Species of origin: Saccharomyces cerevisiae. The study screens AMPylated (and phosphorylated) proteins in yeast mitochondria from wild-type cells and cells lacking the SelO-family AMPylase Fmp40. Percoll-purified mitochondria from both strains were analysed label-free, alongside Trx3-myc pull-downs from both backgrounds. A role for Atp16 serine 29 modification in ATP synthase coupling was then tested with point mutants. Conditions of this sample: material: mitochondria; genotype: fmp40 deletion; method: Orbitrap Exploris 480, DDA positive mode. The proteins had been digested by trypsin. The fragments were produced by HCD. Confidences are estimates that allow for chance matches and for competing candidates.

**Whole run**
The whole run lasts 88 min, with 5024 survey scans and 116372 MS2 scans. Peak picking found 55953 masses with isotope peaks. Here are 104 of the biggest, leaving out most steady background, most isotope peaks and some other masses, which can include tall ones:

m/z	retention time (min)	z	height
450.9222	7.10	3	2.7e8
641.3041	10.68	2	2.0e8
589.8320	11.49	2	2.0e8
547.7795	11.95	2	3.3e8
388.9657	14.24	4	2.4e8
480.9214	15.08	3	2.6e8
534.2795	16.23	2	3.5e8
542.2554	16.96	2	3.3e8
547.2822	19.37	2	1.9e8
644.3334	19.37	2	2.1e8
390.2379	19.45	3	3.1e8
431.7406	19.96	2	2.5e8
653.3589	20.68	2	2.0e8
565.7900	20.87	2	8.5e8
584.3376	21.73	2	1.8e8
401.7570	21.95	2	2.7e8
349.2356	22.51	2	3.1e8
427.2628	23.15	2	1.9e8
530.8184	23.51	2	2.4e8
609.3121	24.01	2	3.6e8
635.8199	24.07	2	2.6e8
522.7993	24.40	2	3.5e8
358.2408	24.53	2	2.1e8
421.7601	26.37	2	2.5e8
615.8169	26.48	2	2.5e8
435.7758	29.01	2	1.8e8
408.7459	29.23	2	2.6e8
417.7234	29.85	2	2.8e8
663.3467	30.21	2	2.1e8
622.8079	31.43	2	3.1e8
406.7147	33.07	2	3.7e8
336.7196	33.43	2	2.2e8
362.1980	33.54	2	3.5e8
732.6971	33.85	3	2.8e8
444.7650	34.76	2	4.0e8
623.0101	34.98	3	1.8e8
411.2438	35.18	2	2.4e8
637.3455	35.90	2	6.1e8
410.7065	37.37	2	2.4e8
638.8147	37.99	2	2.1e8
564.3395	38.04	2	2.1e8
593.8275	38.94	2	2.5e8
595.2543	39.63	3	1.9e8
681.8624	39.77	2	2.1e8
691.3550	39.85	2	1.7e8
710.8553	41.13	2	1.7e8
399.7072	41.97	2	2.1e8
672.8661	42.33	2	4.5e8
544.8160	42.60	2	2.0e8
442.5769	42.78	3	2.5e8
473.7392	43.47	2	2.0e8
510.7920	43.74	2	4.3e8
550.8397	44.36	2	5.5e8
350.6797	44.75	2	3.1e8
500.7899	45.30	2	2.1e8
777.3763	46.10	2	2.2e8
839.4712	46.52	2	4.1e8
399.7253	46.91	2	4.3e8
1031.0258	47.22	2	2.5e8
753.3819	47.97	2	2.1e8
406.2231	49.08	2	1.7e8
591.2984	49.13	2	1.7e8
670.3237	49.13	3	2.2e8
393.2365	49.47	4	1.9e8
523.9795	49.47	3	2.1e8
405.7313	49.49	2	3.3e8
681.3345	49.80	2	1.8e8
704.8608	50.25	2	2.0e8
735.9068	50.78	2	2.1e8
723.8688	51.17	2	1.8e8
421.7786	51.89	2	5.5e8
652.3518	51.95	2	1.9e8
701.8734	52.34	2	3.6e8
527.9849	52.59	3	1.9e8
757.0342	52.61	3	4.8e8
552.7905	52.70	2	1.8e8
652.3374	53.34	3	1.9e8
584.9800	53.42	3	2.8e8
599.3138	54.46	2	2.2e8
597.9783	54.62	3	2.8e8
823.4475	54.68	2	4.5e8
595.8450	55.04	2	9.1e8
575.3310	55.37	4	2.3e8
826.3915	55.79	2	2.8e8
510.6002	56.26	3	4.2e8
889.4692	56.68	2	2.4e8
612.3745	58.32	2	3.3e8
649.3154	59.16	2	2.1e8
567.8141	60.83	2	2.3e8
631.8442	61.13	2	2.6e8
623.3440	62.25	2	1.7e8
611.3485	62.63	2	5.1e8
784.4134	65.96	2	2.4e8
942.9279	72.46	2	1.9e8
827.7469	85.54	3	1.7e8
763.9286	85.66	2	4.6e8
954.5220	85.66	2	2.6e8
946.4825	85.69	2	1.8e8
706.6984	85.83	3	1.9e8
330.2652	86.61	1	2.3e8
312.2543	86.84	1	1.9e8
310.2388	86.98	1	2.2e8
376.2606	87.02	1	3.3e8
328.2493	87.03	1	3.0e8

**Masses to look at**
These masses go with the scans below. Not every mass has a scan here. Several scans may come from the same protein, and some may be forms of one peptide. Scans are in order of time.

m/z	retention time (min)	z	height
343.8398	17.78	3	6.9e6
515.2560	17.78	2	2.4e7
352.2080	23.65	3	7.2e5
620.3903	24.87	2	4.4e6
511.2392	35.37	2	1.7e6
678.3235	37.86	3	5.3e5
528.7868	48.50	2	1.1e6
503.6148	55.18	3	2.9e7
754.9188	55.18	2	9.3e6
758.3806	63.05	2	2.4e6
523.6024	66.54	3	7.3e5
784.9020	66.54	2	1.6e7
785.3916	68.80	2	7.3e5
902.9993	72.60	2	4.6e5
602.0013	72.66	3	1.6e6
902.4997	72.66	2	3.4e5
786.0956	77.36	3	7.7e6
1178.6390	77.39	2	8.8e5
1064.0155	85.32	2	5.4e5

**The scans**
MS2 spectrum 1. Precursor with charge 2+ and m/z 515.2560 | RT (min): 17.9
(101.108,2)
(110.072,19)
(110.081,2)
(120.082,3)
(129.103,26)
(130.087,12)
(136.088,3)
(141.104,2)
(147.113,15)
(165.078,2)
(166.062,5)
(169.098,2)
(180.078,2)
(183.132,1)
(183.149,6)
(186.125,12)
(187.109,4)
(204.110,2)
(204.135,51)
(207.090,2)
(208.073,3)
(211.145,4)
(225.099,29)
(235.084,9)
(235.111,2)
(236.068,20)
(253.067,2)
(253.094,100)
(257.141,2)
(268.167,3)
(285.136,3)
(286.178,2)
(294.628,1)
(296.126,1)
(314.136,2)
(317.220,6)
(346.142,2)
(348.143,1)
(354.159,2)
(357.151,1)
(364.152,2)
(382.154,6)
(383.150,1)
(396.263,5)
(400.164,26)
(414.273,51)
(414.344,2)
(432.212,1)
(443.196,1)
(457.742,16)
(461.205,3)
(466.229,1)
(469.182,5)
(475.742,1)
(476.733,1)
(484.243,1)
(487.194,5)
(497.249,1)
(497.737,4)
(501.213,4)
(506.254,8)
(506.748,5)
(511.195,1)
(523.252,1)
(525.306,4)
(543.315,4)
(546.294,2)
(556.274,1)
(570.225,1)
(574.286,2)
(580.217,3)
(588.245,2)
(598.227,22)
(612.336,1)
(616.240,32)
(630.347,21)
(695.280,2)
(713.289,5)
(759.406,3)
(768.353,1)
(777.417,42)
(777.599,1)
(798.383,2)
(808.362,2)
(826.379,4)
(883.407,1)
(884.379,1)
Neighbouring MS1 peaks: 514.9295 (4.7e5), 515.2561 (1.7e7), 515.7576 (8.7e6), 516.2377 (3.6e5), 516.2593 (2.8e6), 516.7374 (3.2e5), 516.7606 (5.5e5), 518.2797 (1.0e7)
Ion assignments:
  253.09 b2
  414.27 y4
  204.14 y2
  777.42 y7
  616.24 b5
  225.10 a2
  129.10 y1-H2O
  400.16 b3
  598.23 b5-H2O
  630.35 y6
  110.07 imm(H)
  457.74 y8(2+)
  147.11 y1
  186.13 y2-H2O
  130.09 y1-NH3
  235.08 b2-H2O
  506.25 parent-H2O(2+)
  382.15 b3-H2O
  317.22 y3
  183.15 int(PL-CO)
  506.75 parent-NH3(2+)
  713.29 b6
  469.18 b4-H2O
  487.19 b4
  396.26 y4-H2O
  525.31 y5-H2O
  211.15 int(PL)
  187.11 y2-NH3
  543.32 y5
  826.38 b7
  501.21 int(HFSE)
  120.08 imm(F)
  268.17 int(PLG)
  461.21 int(FSEP)
  285.14 int(HF)
  759.41 y7-H2O
  695.28 b6-H2O
  257.14 int(HF-CO)
  588.25 a5
  235.11 int(FS)
  101.11 imm(K)
  798.38 a7
  364.15 int(FSE)
  346.14 int(FSE-H2O)
  314.14 int(SEP)
  808.36 b7-H2O
  612.34 y6-H2O
  357.15 b6(2+)
  883.41 b8
  296.13 int(SEP-H2O)
  348.14 b6-H2O(2+)
Peptide call: DHFSEPLGK
Estimated probability: 0.99
Protein: Mitochondrial GTP/GDP carrier protein 1 (GGC1, P38988)

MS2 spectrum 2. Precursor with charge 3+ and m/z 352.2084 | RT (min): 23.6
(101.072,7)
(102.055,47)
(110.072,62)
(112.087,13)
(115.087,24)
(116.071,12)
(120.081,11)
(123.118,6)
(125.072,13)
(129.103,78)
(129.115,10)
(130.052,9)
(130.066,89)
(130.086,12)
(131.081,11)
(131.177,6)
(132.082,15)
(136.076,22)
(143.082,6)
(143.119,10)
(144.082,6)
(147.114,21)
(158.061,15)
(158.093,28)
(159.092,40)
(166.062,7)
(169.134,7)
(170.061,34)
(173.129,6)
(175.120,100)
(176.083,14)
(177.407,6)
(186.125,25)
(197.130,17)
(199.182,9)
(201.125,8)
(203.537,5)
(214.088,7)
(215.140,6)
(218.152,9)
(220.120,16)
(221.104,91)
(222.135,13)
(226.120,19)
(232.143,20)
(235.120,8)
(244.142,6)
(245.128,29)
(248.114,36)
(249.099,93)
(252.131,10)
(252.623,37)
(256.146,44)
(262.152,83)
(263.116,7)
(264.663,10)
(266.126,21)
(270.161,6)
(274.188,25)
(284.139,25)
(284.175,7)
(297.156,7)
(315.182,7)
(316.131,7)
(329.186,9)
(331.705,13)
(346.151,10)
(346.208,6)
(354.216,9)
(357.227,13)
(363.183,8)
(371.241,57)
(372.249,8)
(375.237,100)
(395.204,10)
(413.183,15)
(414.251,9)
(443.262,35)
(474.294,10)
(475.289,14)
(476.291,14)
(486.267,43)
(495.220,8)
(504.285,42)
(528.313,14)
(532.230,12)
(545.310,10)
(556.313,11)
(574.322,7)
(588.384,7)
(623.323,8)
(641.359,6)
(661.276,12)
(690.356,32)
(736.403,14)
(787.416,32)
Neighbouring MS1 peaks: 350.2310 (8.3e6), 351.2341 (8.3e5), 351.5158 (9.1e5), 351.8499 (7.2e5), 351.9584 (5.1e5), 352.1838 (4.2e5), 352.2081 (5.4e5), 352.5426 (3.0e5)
Ion assignments:
  129.10 y1-H2O
  159.09 imm(W)
  443.26 y4
  158.09 b2(2+)
  147.11 y1
  222.14 y4(2+)
  130.09 y1-NH3
  329.19 y3-NH3
  414.25 b3
  218.15 y2
  201.13 y2-NH3
  101.07 imm(Q)
  315.18 b2
  346.21 y3
  641.36 y6
Peptide call: WKVPTPQAK
Estimated probability: 0.90
Protein: Cysteine--tRNA ligase (YNL247W, P53852)

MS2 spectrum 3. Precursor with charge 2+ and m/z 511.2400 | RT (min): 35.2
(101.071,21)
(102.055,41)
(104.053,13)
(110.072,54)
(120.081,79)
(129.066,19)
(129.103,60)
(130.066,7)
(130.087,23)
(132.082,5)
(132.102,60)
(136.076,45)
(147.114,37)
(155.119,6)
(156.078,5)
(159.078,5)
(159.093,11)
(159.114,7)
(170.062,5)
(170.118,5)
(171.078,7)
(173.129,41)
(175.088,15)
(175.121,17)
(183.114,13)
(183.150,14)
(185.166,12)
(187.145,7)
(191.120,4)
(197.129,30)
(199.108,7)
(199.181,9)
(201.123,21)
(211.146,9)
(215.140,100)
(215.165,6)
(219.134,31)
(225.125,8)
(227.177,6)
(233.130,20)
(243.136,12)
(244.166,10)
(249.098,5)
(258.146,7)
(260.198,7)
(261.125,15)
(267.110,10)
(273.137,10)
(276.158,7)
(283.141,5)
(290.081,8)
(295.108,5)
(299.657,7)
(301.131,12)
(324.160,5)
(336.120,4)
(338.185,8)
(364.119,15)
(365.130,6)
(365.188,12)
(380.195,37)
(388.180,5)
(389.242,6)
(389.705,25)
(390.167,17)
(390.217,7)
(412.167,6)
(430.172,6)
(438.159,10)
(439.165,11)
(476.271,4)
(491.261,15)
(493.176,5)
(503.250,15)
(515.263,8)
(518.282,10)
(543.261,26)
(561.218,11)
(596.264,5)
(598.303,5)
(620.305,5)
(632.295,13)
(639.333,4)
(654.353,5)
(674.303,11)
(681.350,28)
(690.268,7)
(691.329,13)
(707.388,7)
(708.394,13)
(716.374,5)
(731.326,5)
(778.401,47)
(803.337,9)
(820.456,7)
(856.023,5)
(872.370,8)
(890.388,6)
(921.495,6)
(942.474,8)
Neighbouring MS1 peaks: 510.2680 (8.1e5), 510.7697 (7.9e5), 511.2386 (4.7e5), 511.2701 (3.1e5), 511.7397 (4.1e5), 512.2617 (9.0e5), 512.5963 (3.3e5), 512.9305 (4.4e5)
Ion assignments:
  215.14 a2
  132.10 y1
  110.07 imm(H)
  136.08 imm(Y)
  102.06 imm(E)
  380.20 b3
  219.13 y2
  543.26 b4
  201.12 y2-H2O
  104.05 imm(M)
  243.14 b2
  674.30 b5
  561.22 int(EHYM)
  803.34 b6
  225.13 b2-H2O
  872.37 b7-H2O
  515.26 a4
  430.17 int(EHY)
  890.39 b7
  412.17 int(EHY-H2O)
Peptide call: IEHYMESI
Estimated probability: 0.99
Protein: MIOREX complex component 12 (MRX12, P47084)
Likely co-fragmented peptide: EIPYELEK (2+, m/z 510.77): y1 147.11, y2 276.16, y3 389.24, b4 503.25, y4 518.28, b5 632.30, y5 681.35, y6 778.40

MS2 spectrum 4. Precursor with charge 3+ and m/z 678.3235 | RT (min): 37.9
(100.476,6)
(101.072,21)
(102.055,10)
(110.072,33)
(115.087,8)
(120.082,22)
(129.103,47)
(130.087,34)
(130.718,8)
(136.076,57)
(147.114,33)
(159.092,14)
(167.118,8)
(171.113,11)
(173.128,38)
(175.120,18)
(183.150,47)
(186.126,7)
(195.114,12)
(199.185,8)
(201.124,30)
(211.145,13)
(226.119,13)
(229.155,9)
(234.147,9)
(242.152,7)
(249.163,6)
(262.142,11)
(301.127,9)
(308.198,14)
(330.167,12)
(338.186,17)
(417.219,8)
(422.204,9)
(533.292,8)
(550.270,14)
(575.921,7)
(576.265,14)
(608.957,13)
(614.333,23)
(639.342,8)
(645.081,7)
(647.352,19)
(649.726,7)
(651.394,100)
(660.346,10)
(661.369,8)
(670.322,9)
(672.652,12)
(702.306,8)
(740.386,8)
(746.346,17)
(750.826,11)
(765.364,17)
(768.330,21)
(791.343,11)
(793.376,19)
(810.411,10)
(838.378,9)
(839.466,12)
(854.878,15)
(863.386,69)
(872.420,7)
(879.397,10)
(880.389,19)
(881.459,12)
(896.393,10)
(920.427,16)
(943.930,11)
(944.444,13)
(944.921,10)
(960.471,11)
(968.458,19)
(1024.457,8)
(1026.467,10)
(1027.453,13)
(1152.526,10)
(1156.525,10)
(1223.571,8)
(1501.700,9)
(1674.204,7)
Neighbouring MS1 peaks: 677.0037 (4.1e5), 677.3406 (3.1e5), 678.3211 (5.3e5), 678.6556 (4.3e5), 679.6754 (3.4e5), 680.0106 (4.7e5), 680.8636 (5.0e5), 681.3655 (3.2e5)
Ion assignments:
  863.39 y14(2+)
  136.08 imm(Y)
  129.10 y1-H2O
  130.09 y1-NH3
  147.11 y1
  768.33 y6
  101.07 imm(Q)
  968.46 y16(2+)
  647.35 b6
  854.88 y14-NH3(2+)
  308.20 b3
  159.09 imm(W)
  881.46 b8
  195.11 b2
  672.65 parent-NH3(3+)
  750.83 y12(2+)
  810.41 b7
  1152.53 y9
  896.39 y7
  1024.46 y8
  167.12 a2
  1223.57 y10
Peptide call: PPLPQNYAQQQPSNWDK with a sodium ion in place of a proton (+21.982 Da) (unlocalised)
Estimated probability: 0.90
Protein: Protein MGR2 (MGR2, Q02889)

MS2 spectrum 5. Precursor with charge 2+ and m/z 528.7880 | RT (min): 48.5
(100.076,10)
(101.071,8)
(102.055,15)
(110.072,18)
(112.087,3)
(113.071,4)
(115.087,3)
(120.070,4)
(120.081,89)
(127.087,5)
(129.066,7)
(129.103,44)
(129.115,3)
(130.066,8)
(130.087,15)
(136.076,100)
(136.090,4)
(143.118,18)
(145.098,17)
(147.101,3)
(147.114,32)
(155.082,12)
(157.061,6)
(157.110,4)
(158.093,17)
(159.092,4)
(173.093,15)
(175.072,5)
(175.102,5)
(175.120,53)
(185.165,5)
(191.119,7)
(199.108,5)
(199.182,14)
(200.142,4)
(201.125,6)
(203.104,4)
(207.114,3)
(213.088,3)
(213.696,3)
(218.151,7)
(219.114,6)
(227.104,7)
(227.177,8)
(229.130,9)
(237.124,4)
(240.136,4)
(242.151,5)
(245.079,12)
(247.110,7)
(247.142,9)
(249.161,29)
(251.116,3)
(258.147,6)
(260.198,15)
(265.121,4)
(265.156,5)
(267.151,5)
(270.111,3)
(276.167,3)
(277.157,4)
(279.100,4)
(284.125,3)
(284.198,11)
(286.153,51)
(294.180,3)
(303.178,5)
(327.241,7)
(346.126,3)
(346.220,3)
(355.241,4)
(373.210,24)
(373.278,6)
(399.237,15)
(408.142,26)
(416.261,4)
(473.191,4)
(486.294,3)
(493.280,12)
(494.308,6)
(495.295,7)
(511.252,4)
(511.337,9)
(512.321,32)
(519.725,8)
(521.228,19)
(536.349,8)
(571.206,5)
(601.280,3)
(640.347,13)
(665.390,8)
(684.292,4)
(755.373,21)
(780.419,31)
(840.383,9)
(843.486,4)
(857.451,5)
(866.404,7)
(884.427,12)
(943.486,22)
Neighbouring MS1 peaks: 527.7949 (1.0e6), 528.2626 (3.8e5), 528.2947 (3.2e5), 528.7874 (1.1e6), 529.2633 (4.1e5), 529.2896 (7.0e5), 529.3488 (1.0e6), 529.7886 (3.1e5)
Ion assignments:
  136.08 imm(Y)
  129.10 y1-H2O
  147.11 y1
  780.42 y6
  249.16 a2
  408.14 int(YDE)
  943.49 y7
  521.23 b4
  260.20 y2
  102.06 imm(E)
  130.09 y1-NH3
  665.39 y5
  536.35 y4
  373.28 y3
  571.21 int(YDEY)
  277.16 b2
  684.29 b5
Peptide call: LYDEYLLK
Estimated probability: 0.99
Protein: MIOREX complex component 12 (MRX12, P47084)

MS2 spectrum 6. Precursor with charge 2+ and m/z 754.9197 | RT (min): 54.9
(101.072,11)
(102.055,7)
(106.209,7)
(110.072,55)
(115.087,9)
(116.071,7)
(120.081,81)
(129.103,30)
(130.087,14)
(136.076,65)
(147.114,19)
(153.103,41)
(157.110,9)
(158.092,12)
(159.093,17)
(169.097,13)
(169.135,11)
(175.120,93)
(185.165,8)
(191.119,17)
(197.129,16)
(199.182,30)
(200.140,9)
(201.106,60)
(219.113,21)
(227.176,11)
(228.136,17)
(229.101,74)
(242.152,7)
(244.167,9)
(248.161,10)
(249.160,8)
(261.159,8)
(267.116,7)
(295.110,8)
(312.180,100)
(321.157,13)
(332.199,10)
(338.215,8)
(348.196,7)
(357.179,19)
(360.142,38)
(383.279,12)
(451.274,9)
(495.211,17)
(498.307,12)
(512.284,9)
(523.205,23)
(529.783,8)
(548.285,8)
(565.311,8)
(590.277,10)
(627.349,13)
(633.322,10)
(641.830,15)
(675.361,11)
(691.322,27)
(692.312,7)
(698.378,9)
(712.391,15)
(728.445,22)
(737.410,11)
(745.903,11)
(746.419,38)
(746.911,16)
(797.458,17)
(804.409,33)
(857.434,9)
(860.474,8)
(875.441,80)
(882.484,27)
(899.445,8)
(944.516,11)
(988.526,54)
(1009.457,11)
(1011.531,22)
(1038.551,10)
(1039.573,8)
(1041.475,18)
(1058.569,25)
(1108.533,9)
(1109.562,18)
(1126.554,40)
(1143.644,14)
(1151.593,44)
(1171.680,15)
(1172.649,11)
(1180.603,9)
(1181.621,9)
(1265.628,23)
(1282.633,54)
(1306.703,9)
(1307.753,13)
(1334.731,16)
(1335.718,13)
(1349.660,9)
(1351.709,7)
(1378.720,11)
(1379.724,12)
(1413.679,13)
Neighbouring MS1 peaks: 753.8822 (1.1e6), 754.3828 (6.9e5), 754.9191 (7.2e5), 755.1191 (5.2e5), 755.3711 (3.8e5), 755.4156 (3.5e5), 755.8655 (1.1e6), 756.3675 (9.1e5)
Ion assignments:
  175.12 y1
  120.08 imm(F)
  136.08 imm(Y)
  1282.63 y10
  1126.55 y9
  746.42 parent-NH3(2+)
  199.18 a2
  882.48 y7
  1058.57 b9
  1265.63 y10-NH3
  1011.53 y8
  797.46 b7
  1334.73 b11
  712.39 y5
  641.83 y10(2+)
  627.35 b5
  321.16 y2-NH3
  158.09 y1-NH3
  383.28 b3
  498.31 b4
  1379.72 y11-NH3 13C
  227.18 b2
  745.90 parent-H2O(2+)
  1378.72 y11-NH3
  944.52 b8
  633.32 y10-NH3(2+)
  1108.53 y9-H2O
  698.38 y11(2+)
  157.11 y1-H2O
  451.27 y3
  548.29 y4-NH3
  565.31 y4
  529.78 b9(2+)
  102.06 imm(E)
Peptide call: ILRDEGLFNLYR
Estimated probability: 0.99
Protein: Mitochondrial GTP/GDP carrier protein 1 (GGC1, P38988)

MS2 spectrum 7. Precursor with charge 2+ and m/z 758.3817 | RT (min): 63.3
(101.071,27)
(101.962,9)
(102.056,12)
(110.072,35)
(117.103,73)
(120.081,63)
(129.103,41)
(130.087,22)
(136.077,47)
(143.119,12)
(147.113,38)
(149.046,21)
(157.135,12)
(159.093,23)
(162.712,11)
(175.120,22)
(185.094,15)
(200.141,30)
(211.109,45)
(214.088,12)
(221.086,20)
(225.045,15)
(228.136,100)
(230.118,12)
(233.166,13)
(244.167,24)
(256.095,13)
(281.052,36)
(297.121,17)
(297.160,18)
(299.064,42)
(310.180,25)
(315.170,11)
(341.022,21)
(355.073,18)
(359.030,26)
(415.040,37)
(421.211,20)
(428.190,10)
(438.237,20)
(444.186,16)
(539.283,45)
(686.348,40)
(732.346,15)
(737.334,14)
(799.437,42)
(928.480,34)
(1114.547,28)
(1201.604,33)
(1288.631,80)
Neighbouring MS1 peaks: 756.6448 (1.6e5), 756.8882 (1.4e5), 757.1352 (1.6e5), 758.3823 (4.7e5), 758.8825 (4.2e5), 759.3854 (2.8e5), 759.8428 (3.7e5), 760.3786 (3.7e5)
Ion assignments:
  228.14 b2
  1288.63 y10
  120.08 imm(F)
  136.08 imm(Y)
  539.28 y4
  211.11 b2-NH3
  799.44 y6
  129.10 y1-H2O
  686.35 y5
  147.11 y1
  928.48 y7
  1201.60 y9
  200.14 a2
  1114.55 y8
  101.07 imm(Q)
  310.18 y2
  159.09 imm(W)
  130.09 y1-NH3
  421.21 y3-NH3
  438.24 y3
  297.16 b3-H2O
  102.06 imm(E)
  315.17 b3
Peptide call: VQSSWELFTQYK
Estimated probability: 0.99
Protein: MIOREX complex component 12 (MRX12, P47084)

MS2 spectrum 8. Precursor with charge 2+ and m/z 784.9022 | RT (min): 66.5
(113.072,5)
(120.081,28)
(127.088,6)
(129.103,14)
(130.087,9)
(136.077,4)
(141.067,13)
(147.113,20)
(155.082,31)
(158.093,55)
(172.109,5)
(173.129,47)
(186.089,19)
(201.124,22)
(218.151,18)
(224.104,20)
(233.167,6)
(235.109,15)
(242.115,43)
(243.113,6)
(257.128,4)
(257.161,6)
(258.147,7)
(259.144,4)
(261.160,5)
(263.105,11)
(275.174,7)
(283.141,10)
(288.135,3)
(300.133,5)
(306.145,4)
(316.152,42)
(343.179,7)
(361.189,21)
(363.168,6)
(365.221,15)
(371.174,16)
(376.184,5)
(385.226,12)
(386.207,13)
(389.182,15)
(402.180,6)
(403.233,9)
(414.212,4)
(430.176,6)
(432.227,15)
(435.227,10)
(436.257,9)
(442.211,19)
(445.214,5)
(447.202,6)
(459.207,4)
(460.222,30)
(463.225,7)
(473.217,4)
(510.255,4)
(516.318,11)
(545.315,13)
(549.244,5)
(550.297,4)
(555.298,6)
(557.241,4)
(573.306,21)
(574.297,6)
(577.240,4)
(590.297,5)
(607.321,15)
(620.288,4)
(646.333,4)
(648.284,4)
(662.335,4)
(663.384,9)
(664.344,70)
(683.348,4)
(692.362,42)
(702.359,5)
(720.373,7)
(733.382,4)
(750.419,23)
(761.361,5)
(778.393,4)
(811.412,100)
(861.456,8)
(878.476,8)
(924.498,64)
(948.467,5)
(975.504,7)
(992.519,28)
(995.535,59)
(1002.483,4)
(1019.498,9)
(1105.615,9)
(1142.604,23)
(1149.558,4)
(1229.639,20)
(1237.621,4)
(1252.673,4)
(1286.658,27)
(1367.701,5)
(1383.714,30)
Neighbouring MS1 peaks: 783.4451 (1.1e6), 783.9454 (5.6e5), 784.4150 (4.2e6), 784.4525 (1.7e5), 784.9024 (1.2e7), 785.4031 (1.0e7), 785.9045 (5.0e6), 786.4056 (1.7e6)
Ion assignments:
  811.41 y8
  664.34 y7
  924.50 y9
  995.54 y10
  158.09 a2
  242.12 int(PGS)
  692.36 y14(2+)
  155.08 int(PG)
  460.22 int(PGSFA)
  1383.71 y14
  120.08 imm(F)
  1286.66 y13
  1142.60 y11
  201.12 y2-NH3
  573.31 int(PGSFAL)
  147.11 y1
  224.10 int(PGS-H2O)
  1229.64 y12
  186.09 b2
  218.15 y2
  607.32 y6
  235.11 int(SF)
  389.18 int(PGSF)
  365.22 y3
  129.10 y1-H2O
  283.14 b3
  130.09 y1-NH3
  1019.50 b11
  436.26 y4
  233.17 int(LF-CO)
  363.17 int(GSFA)
  127.09 int(PG-CO)
  300.13 int(GGNA)
  261.16 int(LF)
  590.30 y6-NH3
  306.15 int(SFA)
  557.24 b6-NH3
  683.35 y14-H2O(2+)
  550.30 y5
  288.14 int(SFA-H2O)
Peptide call: NAPGSFALFGGNAFAK
Estimated probability: 0.99
Protein: Mitochondrial GTP/GDP carrier protein 1 (GGC1, P38988)

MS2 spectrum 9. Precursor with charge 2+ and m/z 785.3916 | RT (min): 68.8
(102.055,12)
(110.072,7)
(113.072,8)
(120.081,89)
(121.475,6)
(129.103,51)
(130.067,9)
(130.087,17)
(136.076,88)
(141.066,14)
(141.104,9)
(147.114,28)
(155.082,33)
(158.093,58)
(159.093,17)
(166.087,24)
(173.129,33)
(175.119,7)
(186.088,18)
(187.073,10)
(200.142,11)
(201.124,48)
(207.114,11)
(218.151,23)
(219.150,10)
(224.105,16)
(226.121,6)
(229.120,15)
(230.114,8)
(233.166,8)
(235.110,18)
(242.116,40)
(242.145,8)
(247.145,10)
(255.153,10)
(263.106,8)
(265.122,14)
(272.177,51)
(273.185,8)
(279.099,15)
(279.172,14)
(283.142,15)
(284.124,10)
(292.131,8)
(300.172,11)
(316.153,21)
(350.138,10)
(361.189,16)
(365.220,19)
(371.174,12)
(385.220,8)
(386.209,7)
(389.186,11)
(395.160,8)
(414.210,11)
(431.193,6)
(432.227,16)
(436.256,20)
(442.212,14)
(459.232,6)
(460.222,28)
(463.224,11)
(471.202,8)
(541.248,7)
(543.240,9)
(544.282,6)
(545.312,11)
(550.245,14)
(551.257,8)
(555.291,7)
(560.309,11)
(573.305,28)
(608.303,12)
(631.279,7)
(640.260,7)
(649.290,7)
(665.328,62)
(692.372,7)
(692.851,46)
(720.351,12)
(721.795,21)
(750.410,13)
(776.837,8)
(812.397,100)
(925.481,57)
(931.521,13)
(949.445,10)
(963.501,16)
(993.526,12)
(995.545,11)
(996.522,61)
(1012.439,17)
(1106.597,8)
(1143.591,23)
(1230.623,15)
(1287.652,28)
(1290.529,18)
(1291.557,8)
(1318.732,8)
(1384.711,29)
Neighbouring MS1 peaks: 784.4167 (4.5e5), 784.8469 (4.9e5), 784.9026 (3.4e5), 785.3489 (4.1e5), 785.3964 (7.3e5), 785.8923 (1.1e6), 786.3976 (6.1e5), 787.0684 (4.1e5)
Against scan 8, this peptide measures about 0.98 Da heavier. Shared peaks include that scan's b2, b3, y1, y2, y3 and y4. Shifted by that mass: that scan's y6 to 608.30, y7 to 665.33, y8 to 812.40, y9 to 925.48, y10 to 996.52.
Ion assignments:
  812.40 y8
  120.08 imm(F)
  665.33 y7
  996.52 y10
  158.09 a2
  925.48 y9
  129.10 y1-H2O
  201.12 y2-NH3
  692.85 y14(2+)
  242.12 int(PGS)
  155.08 int(PG)
  1384.71 y14
  1287.65 y13
  573.31 int(PGSFAL)
  460.22 int(PGSFA)
  147.11 y1
  218.15 y2
  1143.59 y11
  436.26 y4
  365.22 y3
  235.11 int(SF)
  186.09 b2
  130.09 y1-NH3
  224.11 int(PGS-H2O)
  283.14 b3
  1230.62 y12
  608.30 y6
  200.14 y2-H2O
  389.19 int(PGSF)
  207.11 int(SF-CO)
  187.07 int(N[Deamidated]A)
  292.13 int(GSF)
  226.12 int(APG)
Peptide call: NAPGSFALFGGN[Deamidated]AFAK
Estimated probability: 0.98
Protein: Mitochondrial GTP/GDP carrier protein 1 (GGC1, P38988)

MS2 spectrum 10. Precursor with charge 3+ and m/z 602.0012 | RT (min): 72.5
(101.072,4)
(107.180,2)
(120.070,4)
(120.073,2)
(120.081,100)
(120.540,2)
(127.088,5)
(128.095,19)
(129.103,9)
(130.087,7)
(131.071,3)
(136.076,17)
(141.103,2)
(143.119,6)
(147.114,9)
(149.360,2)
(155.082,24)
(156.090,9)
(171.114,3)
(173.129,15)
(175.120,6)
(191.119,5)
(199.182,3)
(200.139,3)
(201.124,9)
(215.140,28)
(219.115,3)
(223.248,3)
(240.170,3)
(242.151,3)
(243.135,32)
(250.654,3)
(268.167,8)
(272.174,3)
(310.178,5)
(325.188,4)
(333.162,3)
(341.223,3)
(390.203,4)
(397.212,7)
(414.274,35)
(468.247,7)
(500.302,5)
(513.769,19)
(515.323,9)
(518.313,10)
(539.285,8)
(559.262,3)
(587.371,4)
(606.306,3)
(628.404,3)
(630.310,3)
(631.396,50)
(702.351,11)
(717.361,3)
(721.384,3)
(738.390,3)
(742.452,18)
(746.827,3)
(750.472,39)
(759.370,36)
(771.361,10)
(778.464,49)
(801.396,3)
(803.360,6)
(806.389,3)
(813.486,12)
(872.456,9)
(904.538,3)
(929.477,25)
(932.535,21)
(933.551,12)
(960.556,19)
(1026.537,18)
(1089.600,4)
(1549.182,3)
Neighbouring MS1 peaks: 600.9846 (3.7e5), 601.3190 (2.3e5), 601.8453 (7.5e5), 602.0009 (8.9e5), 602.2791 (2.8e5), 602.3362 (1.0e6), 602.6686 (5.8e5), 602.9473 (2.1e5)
Ion assignments:
  120.08 imm(F)
  631.40 b5
  778.46 b6
  750.47 a6
  759.37 y7
  215.14 int(TL)
  929.48 y9
  155.08 int(PG)
  932.54 b8
  513.77 y10(2+)
  1026.54 y10
  136.08 imm(Y)
  702.35 y6
  518.31 b4
  147.11 y1
  872.46 y8
  129.10 y1-H2O
  539.29 y5
  268.17 int(PGL)
  468.25 y4
  130.09 y1-NH3
  397.21 y3
  143.12 int(GL-CO)
  500.30 b4-H2O
  310.18 y2
  127.09 b2-NH3(2+)
  325.19 int(PGLG)
  171.11 int(GL)
  250.65 b4-H2O(2+)
Peptide call: RLFTLFPGLGYAASYK
Estimated probability: 0.99
Protein: Mitochondrial GTP/GDP carrier protein 1 (GGC1, P38988)

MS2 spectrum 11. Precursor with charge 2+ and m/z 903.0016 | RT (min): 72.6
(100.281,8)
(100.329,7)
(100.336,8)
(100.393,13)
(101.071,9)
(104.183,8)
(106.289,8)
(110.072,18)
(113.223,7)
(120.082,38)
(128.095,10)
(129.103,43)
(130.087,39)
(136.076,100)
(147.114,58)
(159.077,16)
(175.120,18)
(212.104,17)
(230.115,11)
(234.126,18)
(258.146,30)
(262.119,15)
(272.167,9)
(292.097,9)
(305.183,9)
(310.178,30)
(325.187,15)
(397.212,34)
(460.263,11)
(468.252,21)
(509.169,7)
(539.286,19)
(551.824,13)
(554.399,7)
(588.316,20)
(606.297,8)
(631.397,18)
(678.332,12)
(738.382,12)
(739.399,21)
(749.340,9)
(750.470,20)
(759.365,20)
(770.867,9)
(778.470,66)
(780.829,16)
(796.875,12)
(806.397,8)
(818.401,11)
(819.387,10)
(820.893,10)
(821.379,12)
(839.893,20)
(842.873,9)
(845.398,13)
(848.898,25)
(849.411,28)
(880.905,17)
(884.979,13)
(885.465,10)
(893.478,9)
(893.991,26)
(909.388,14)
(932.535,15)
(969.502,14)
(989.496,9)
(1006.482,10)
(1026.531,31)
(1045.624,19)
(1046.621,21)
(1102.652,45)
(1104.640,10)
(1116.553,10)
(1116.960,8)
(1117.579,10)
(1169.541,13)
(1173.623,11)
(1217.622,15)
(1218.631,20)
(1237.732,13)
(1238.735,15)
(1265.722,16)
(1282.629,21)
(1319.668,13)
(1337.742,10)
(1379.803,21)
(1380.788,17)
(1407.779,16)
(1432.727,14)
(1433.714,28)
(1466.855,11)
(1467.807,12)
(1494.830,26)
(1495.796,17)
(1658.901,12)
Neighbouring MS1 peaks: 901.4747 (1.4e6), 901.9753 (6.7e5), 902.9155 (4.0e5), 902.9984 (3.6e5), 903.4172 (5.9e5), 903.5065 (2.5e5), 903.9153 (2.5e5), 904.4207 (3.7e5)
Ion assignments:
  136.08 imm(Y)
  778.47 b6
  147.11 y1
  1102.65 b10
  129.10 y1-H2O
  130.09 y1-NH3
  120.08 imm(F)
  397.21 y3
  1026.53 y10
  310.18 y2
  893.99 parent-NH3(2+)
  1494.83 b14
  1046.62 b9 13C
  739.40 b14-NH3(2+)
  468.25 y4
  750.47 a6
  759.37 y7
  1045.62 b9
  539.29 y5
  631.40 b5
  212.10 int(AAS-H2O)
  1407.78 b13
  1265.72 b11
  159.08 int(AS)
  932.54 b8
  325.19 int(PGLG)
  551.82 b10(2+)
  1173.62 y11
  230.12 int(AAS)
  893.48 parent-H2O(2+)
Peptide call: RLFTLFPGLGYAASYK as its M+1 isotope
Estimated probability: 0.99
Protein: Mitochondrial GTP/GDP carrier protein 1 (GGC1, P38988)

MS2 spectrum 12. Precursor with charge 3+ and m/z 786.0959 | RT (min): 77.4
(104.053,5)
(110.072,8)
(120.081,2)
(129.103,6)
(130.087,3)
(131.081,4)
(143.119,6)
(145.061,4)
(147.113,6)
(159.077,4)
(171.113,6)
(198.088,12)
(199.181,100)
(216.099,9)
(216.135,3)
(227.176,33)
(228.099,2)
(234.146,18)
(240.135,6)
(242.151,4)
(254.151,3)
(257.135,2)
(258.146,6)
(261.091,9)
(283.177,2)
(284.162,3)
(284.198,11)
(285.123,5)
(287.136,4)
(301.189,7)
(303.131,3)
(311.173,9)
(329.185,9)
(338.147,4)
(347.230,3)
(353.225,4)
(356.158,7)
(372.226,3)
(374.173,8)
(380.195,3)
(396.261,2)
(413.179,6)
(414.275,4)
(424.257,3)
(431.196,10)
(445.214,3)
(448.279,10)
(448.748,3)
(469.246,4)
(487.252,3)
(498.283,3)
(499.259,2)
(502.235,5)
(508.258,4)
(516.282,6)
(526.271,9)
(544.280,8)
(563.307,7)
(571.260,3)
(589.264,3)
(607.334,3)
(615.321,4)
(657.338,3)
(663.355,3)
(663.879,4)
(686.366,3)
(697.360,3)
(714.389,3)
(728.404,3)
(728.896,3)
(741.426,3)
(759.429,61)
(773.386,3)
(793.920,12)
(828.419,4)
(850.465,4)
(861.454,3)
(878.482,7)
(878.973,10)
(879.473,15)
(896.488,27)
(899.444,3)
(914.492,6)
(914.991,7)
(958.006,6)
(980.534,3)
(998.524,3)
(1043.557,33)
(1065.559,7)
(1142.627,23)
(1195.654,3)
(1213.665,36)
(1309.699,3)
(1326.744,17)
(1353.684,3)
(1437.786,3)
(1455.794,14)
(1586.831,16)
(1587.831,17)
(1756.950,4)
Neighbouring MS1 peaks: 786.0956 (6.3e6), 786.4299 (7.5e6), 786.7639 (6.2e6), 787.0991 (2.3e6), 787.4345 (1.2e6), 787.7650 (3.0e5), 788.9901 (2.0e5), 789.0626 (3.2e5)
Ion assignments:
  199.18 a2
  759.43 y7
  1213.67 y11
  227.18 b2
  1043.56 y9
  896.49 y8
  1142.63 y10
  234.15 y2
  1587.83 y14 13C
  1326.74 y12
  1586.83 y14
  879.47 y16(2+) 13C
  1455.79 y13
  793.92 y14(2+)
  198.09 int(GSA-H2O)
  284.20 b3
  448.28 y4
  431.20 int(GIME)
  878.97 y16(2+)
  329.19 int(LGSA)
  261.09 int(ME)
  216.10 int(GSA)
  110.07 imm(H)
  878.48 y8-H2O
  563.31 y5
  914.99 y17(2+) 13C
  1065.56 y21(2+)
  147.11 y1
  240.14 int(LGS-H2O)
  129.10 y1-H2O
  958.01 y18(2+)
  258.15 int(LGS)
  143.12 int(LG-CO)
  914.49 y17(2+)
  171.11 int(LG)
  104.05 imm(M)
  287.14 int(ASAG)
  145.06 int(GS)
  131.08 int(SA-CO)
  850.47 y15(2+)
  663.88 y12(2+)
  159.08 int(SA)
  242.15 int(AGI)
  1756.95 y16
  347.23 y3
  424.26 b5-H2O
  728.40 y13(2+)
  445.21 int(MEIA)
  216.14 y2-H2O
  130.09 y1-NH3
  1437.79 y13-H2O
  448.75 y8(2+)
  303.13 int(GSAS)
  1195.65 y11-H2O
  607.33 y11(2+)
  120.08 imm(F)
Peptide call: LLGSASAGIMEIAVFHPVDTISK
Estimated probability: 0.99
Protein: Mitochondrial GTP/GDP carrier protein 1 (GGC1, P38988)

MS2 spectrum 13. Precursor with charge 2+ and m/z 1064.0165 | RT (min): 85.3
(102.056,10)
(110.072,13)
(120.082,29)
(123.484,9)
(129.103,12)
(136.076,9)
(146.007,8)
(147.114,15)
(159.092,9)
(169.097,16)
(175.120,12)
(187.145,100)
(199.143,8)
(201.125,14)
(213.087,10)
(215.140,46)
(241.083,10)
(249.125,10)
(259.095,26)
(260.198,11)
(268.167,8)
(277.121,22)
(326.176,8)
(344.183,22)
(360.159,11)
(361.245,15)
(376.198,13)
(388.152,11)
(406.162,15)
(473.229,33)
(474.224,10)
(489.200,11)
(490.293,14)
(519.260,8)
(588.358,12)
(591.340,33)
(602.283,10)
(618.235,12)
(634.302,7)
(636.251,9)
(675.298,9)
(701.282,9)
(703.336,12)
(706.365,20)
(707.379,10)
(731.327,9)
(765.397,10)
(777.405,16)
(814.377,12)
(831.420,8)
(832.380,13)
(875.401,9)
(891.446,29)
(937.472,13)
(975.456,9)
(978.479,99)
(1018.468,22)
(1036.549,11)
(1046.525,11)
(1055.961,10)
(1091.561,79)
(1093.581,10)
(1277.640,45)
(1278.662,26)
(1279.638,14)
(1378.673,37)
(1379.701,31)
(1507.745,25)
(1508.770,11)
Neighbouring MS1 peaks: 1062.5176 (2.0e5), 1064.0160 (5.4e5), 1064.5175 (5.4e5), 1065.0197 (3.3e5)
Ion assignments:
  187.15 a2
  978.48 y9
  1091.56 y10
  215.14 b2
  1277.64 y11
  1378.67 y12
  473.23 b4
  591.34 y5
  891.45 y8
  120.08 imm(F)
  259.10 int(EE)
  1507.75 y13
  277.12 int(EF)
  1018.47 b8-H2O
  344.18 b3
  706.37 y6
  777.41 y7
  147.11 y1
  406.16 int(EEF)
  361.25 y3
  201.13 int(LS)
  490.29 y4
  832.38 b7-H2O
  129.10 y1-H2O
  260.20 y2
  388.15 int(SNAD)
  602.28 b5-H2O
  241.08 int(EE-H2O)
  249.13 int(EF-CO)
  102.06 imm(E)
  731.33 b6-H2O
  159.09 imm(W)
  326.18 b3-H2O
Peptide call: TIEEFETWLSNADTETLK
Estimated probability: 0.99
Protein: Cysteine--tRNA ligase (YNL247W, P53852)

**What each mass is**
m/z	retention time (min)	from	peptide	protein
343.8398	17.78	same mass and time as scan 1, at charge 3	DHFSEPLGK	GGC1
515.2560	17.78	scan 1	DHFSEPLGK	GGC1
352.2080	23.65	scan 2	WKVPTPQAK	YNL247W
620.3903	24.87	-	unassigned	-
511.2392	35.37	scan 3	IEHYMESI	MRX12
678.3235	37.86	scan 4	PPLPQNYAQQQPSNWDK, carrying a sodium ion in place of a proton (+21.982 Da) at an undetermined site	MGR2
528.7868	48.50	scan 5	LYDEYLLK	MRX12
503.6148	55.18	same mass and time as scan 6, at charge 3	ILRDEGLFNLYR	GGC1
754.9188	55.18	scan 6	ILRDEGLFNLYR	GGC1
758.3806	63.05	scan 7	VQSSWELFTQYK	MRX12
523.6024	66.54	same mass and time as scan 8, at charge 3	NAPGSFALFGGNAFAK	GGC1
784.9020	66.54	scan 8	NAPGSFALFGGNAFAK	GGC1
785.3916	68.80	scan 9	NAPGSFALFGGN[Deamidated]AFAK	GGC1
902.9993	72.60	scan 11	RLFTLFPGLGYAASYK as its M+1 isotope	GGC1
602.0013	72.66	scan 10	RLFTLFPGLGYAASYK	GGC1
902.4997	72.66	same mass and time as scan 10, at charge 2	RLFTLFPGLGYAASYK	GGC1
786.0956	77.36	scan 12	LLGSASAGIMEIAVFHPVDTISK	GGC1
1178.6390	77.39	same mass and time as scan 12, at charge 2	LLGSASAGIMEIAVFHPVDTISK	GGC1
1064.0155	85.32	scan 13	TIEEFETWLSNADTETLK	YNL247W

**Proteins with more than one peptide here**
- Scans 1, 6, 8, 9, 10, 11 and 12: 5 peptides of Mitochondrial GTP/GDP carrier protein 1 (GGC1, P38988). These scans cover residues 14-36, 58-82, 161-172 and 181-196 of its 300 residues.
- Scans 2 and 13: 2 peptides of Cysteine--tRNA ligase (YNL247W, P53852). These scans cover residues 24-32 and 160-177 of its 767 residues.
- Scans 3, 5 and 7: 3 peptides of MIOREX complex component 12 (MRX12, P47084). These scans cover residues 124-135, 351-358 and 512-519 of its 519 residues.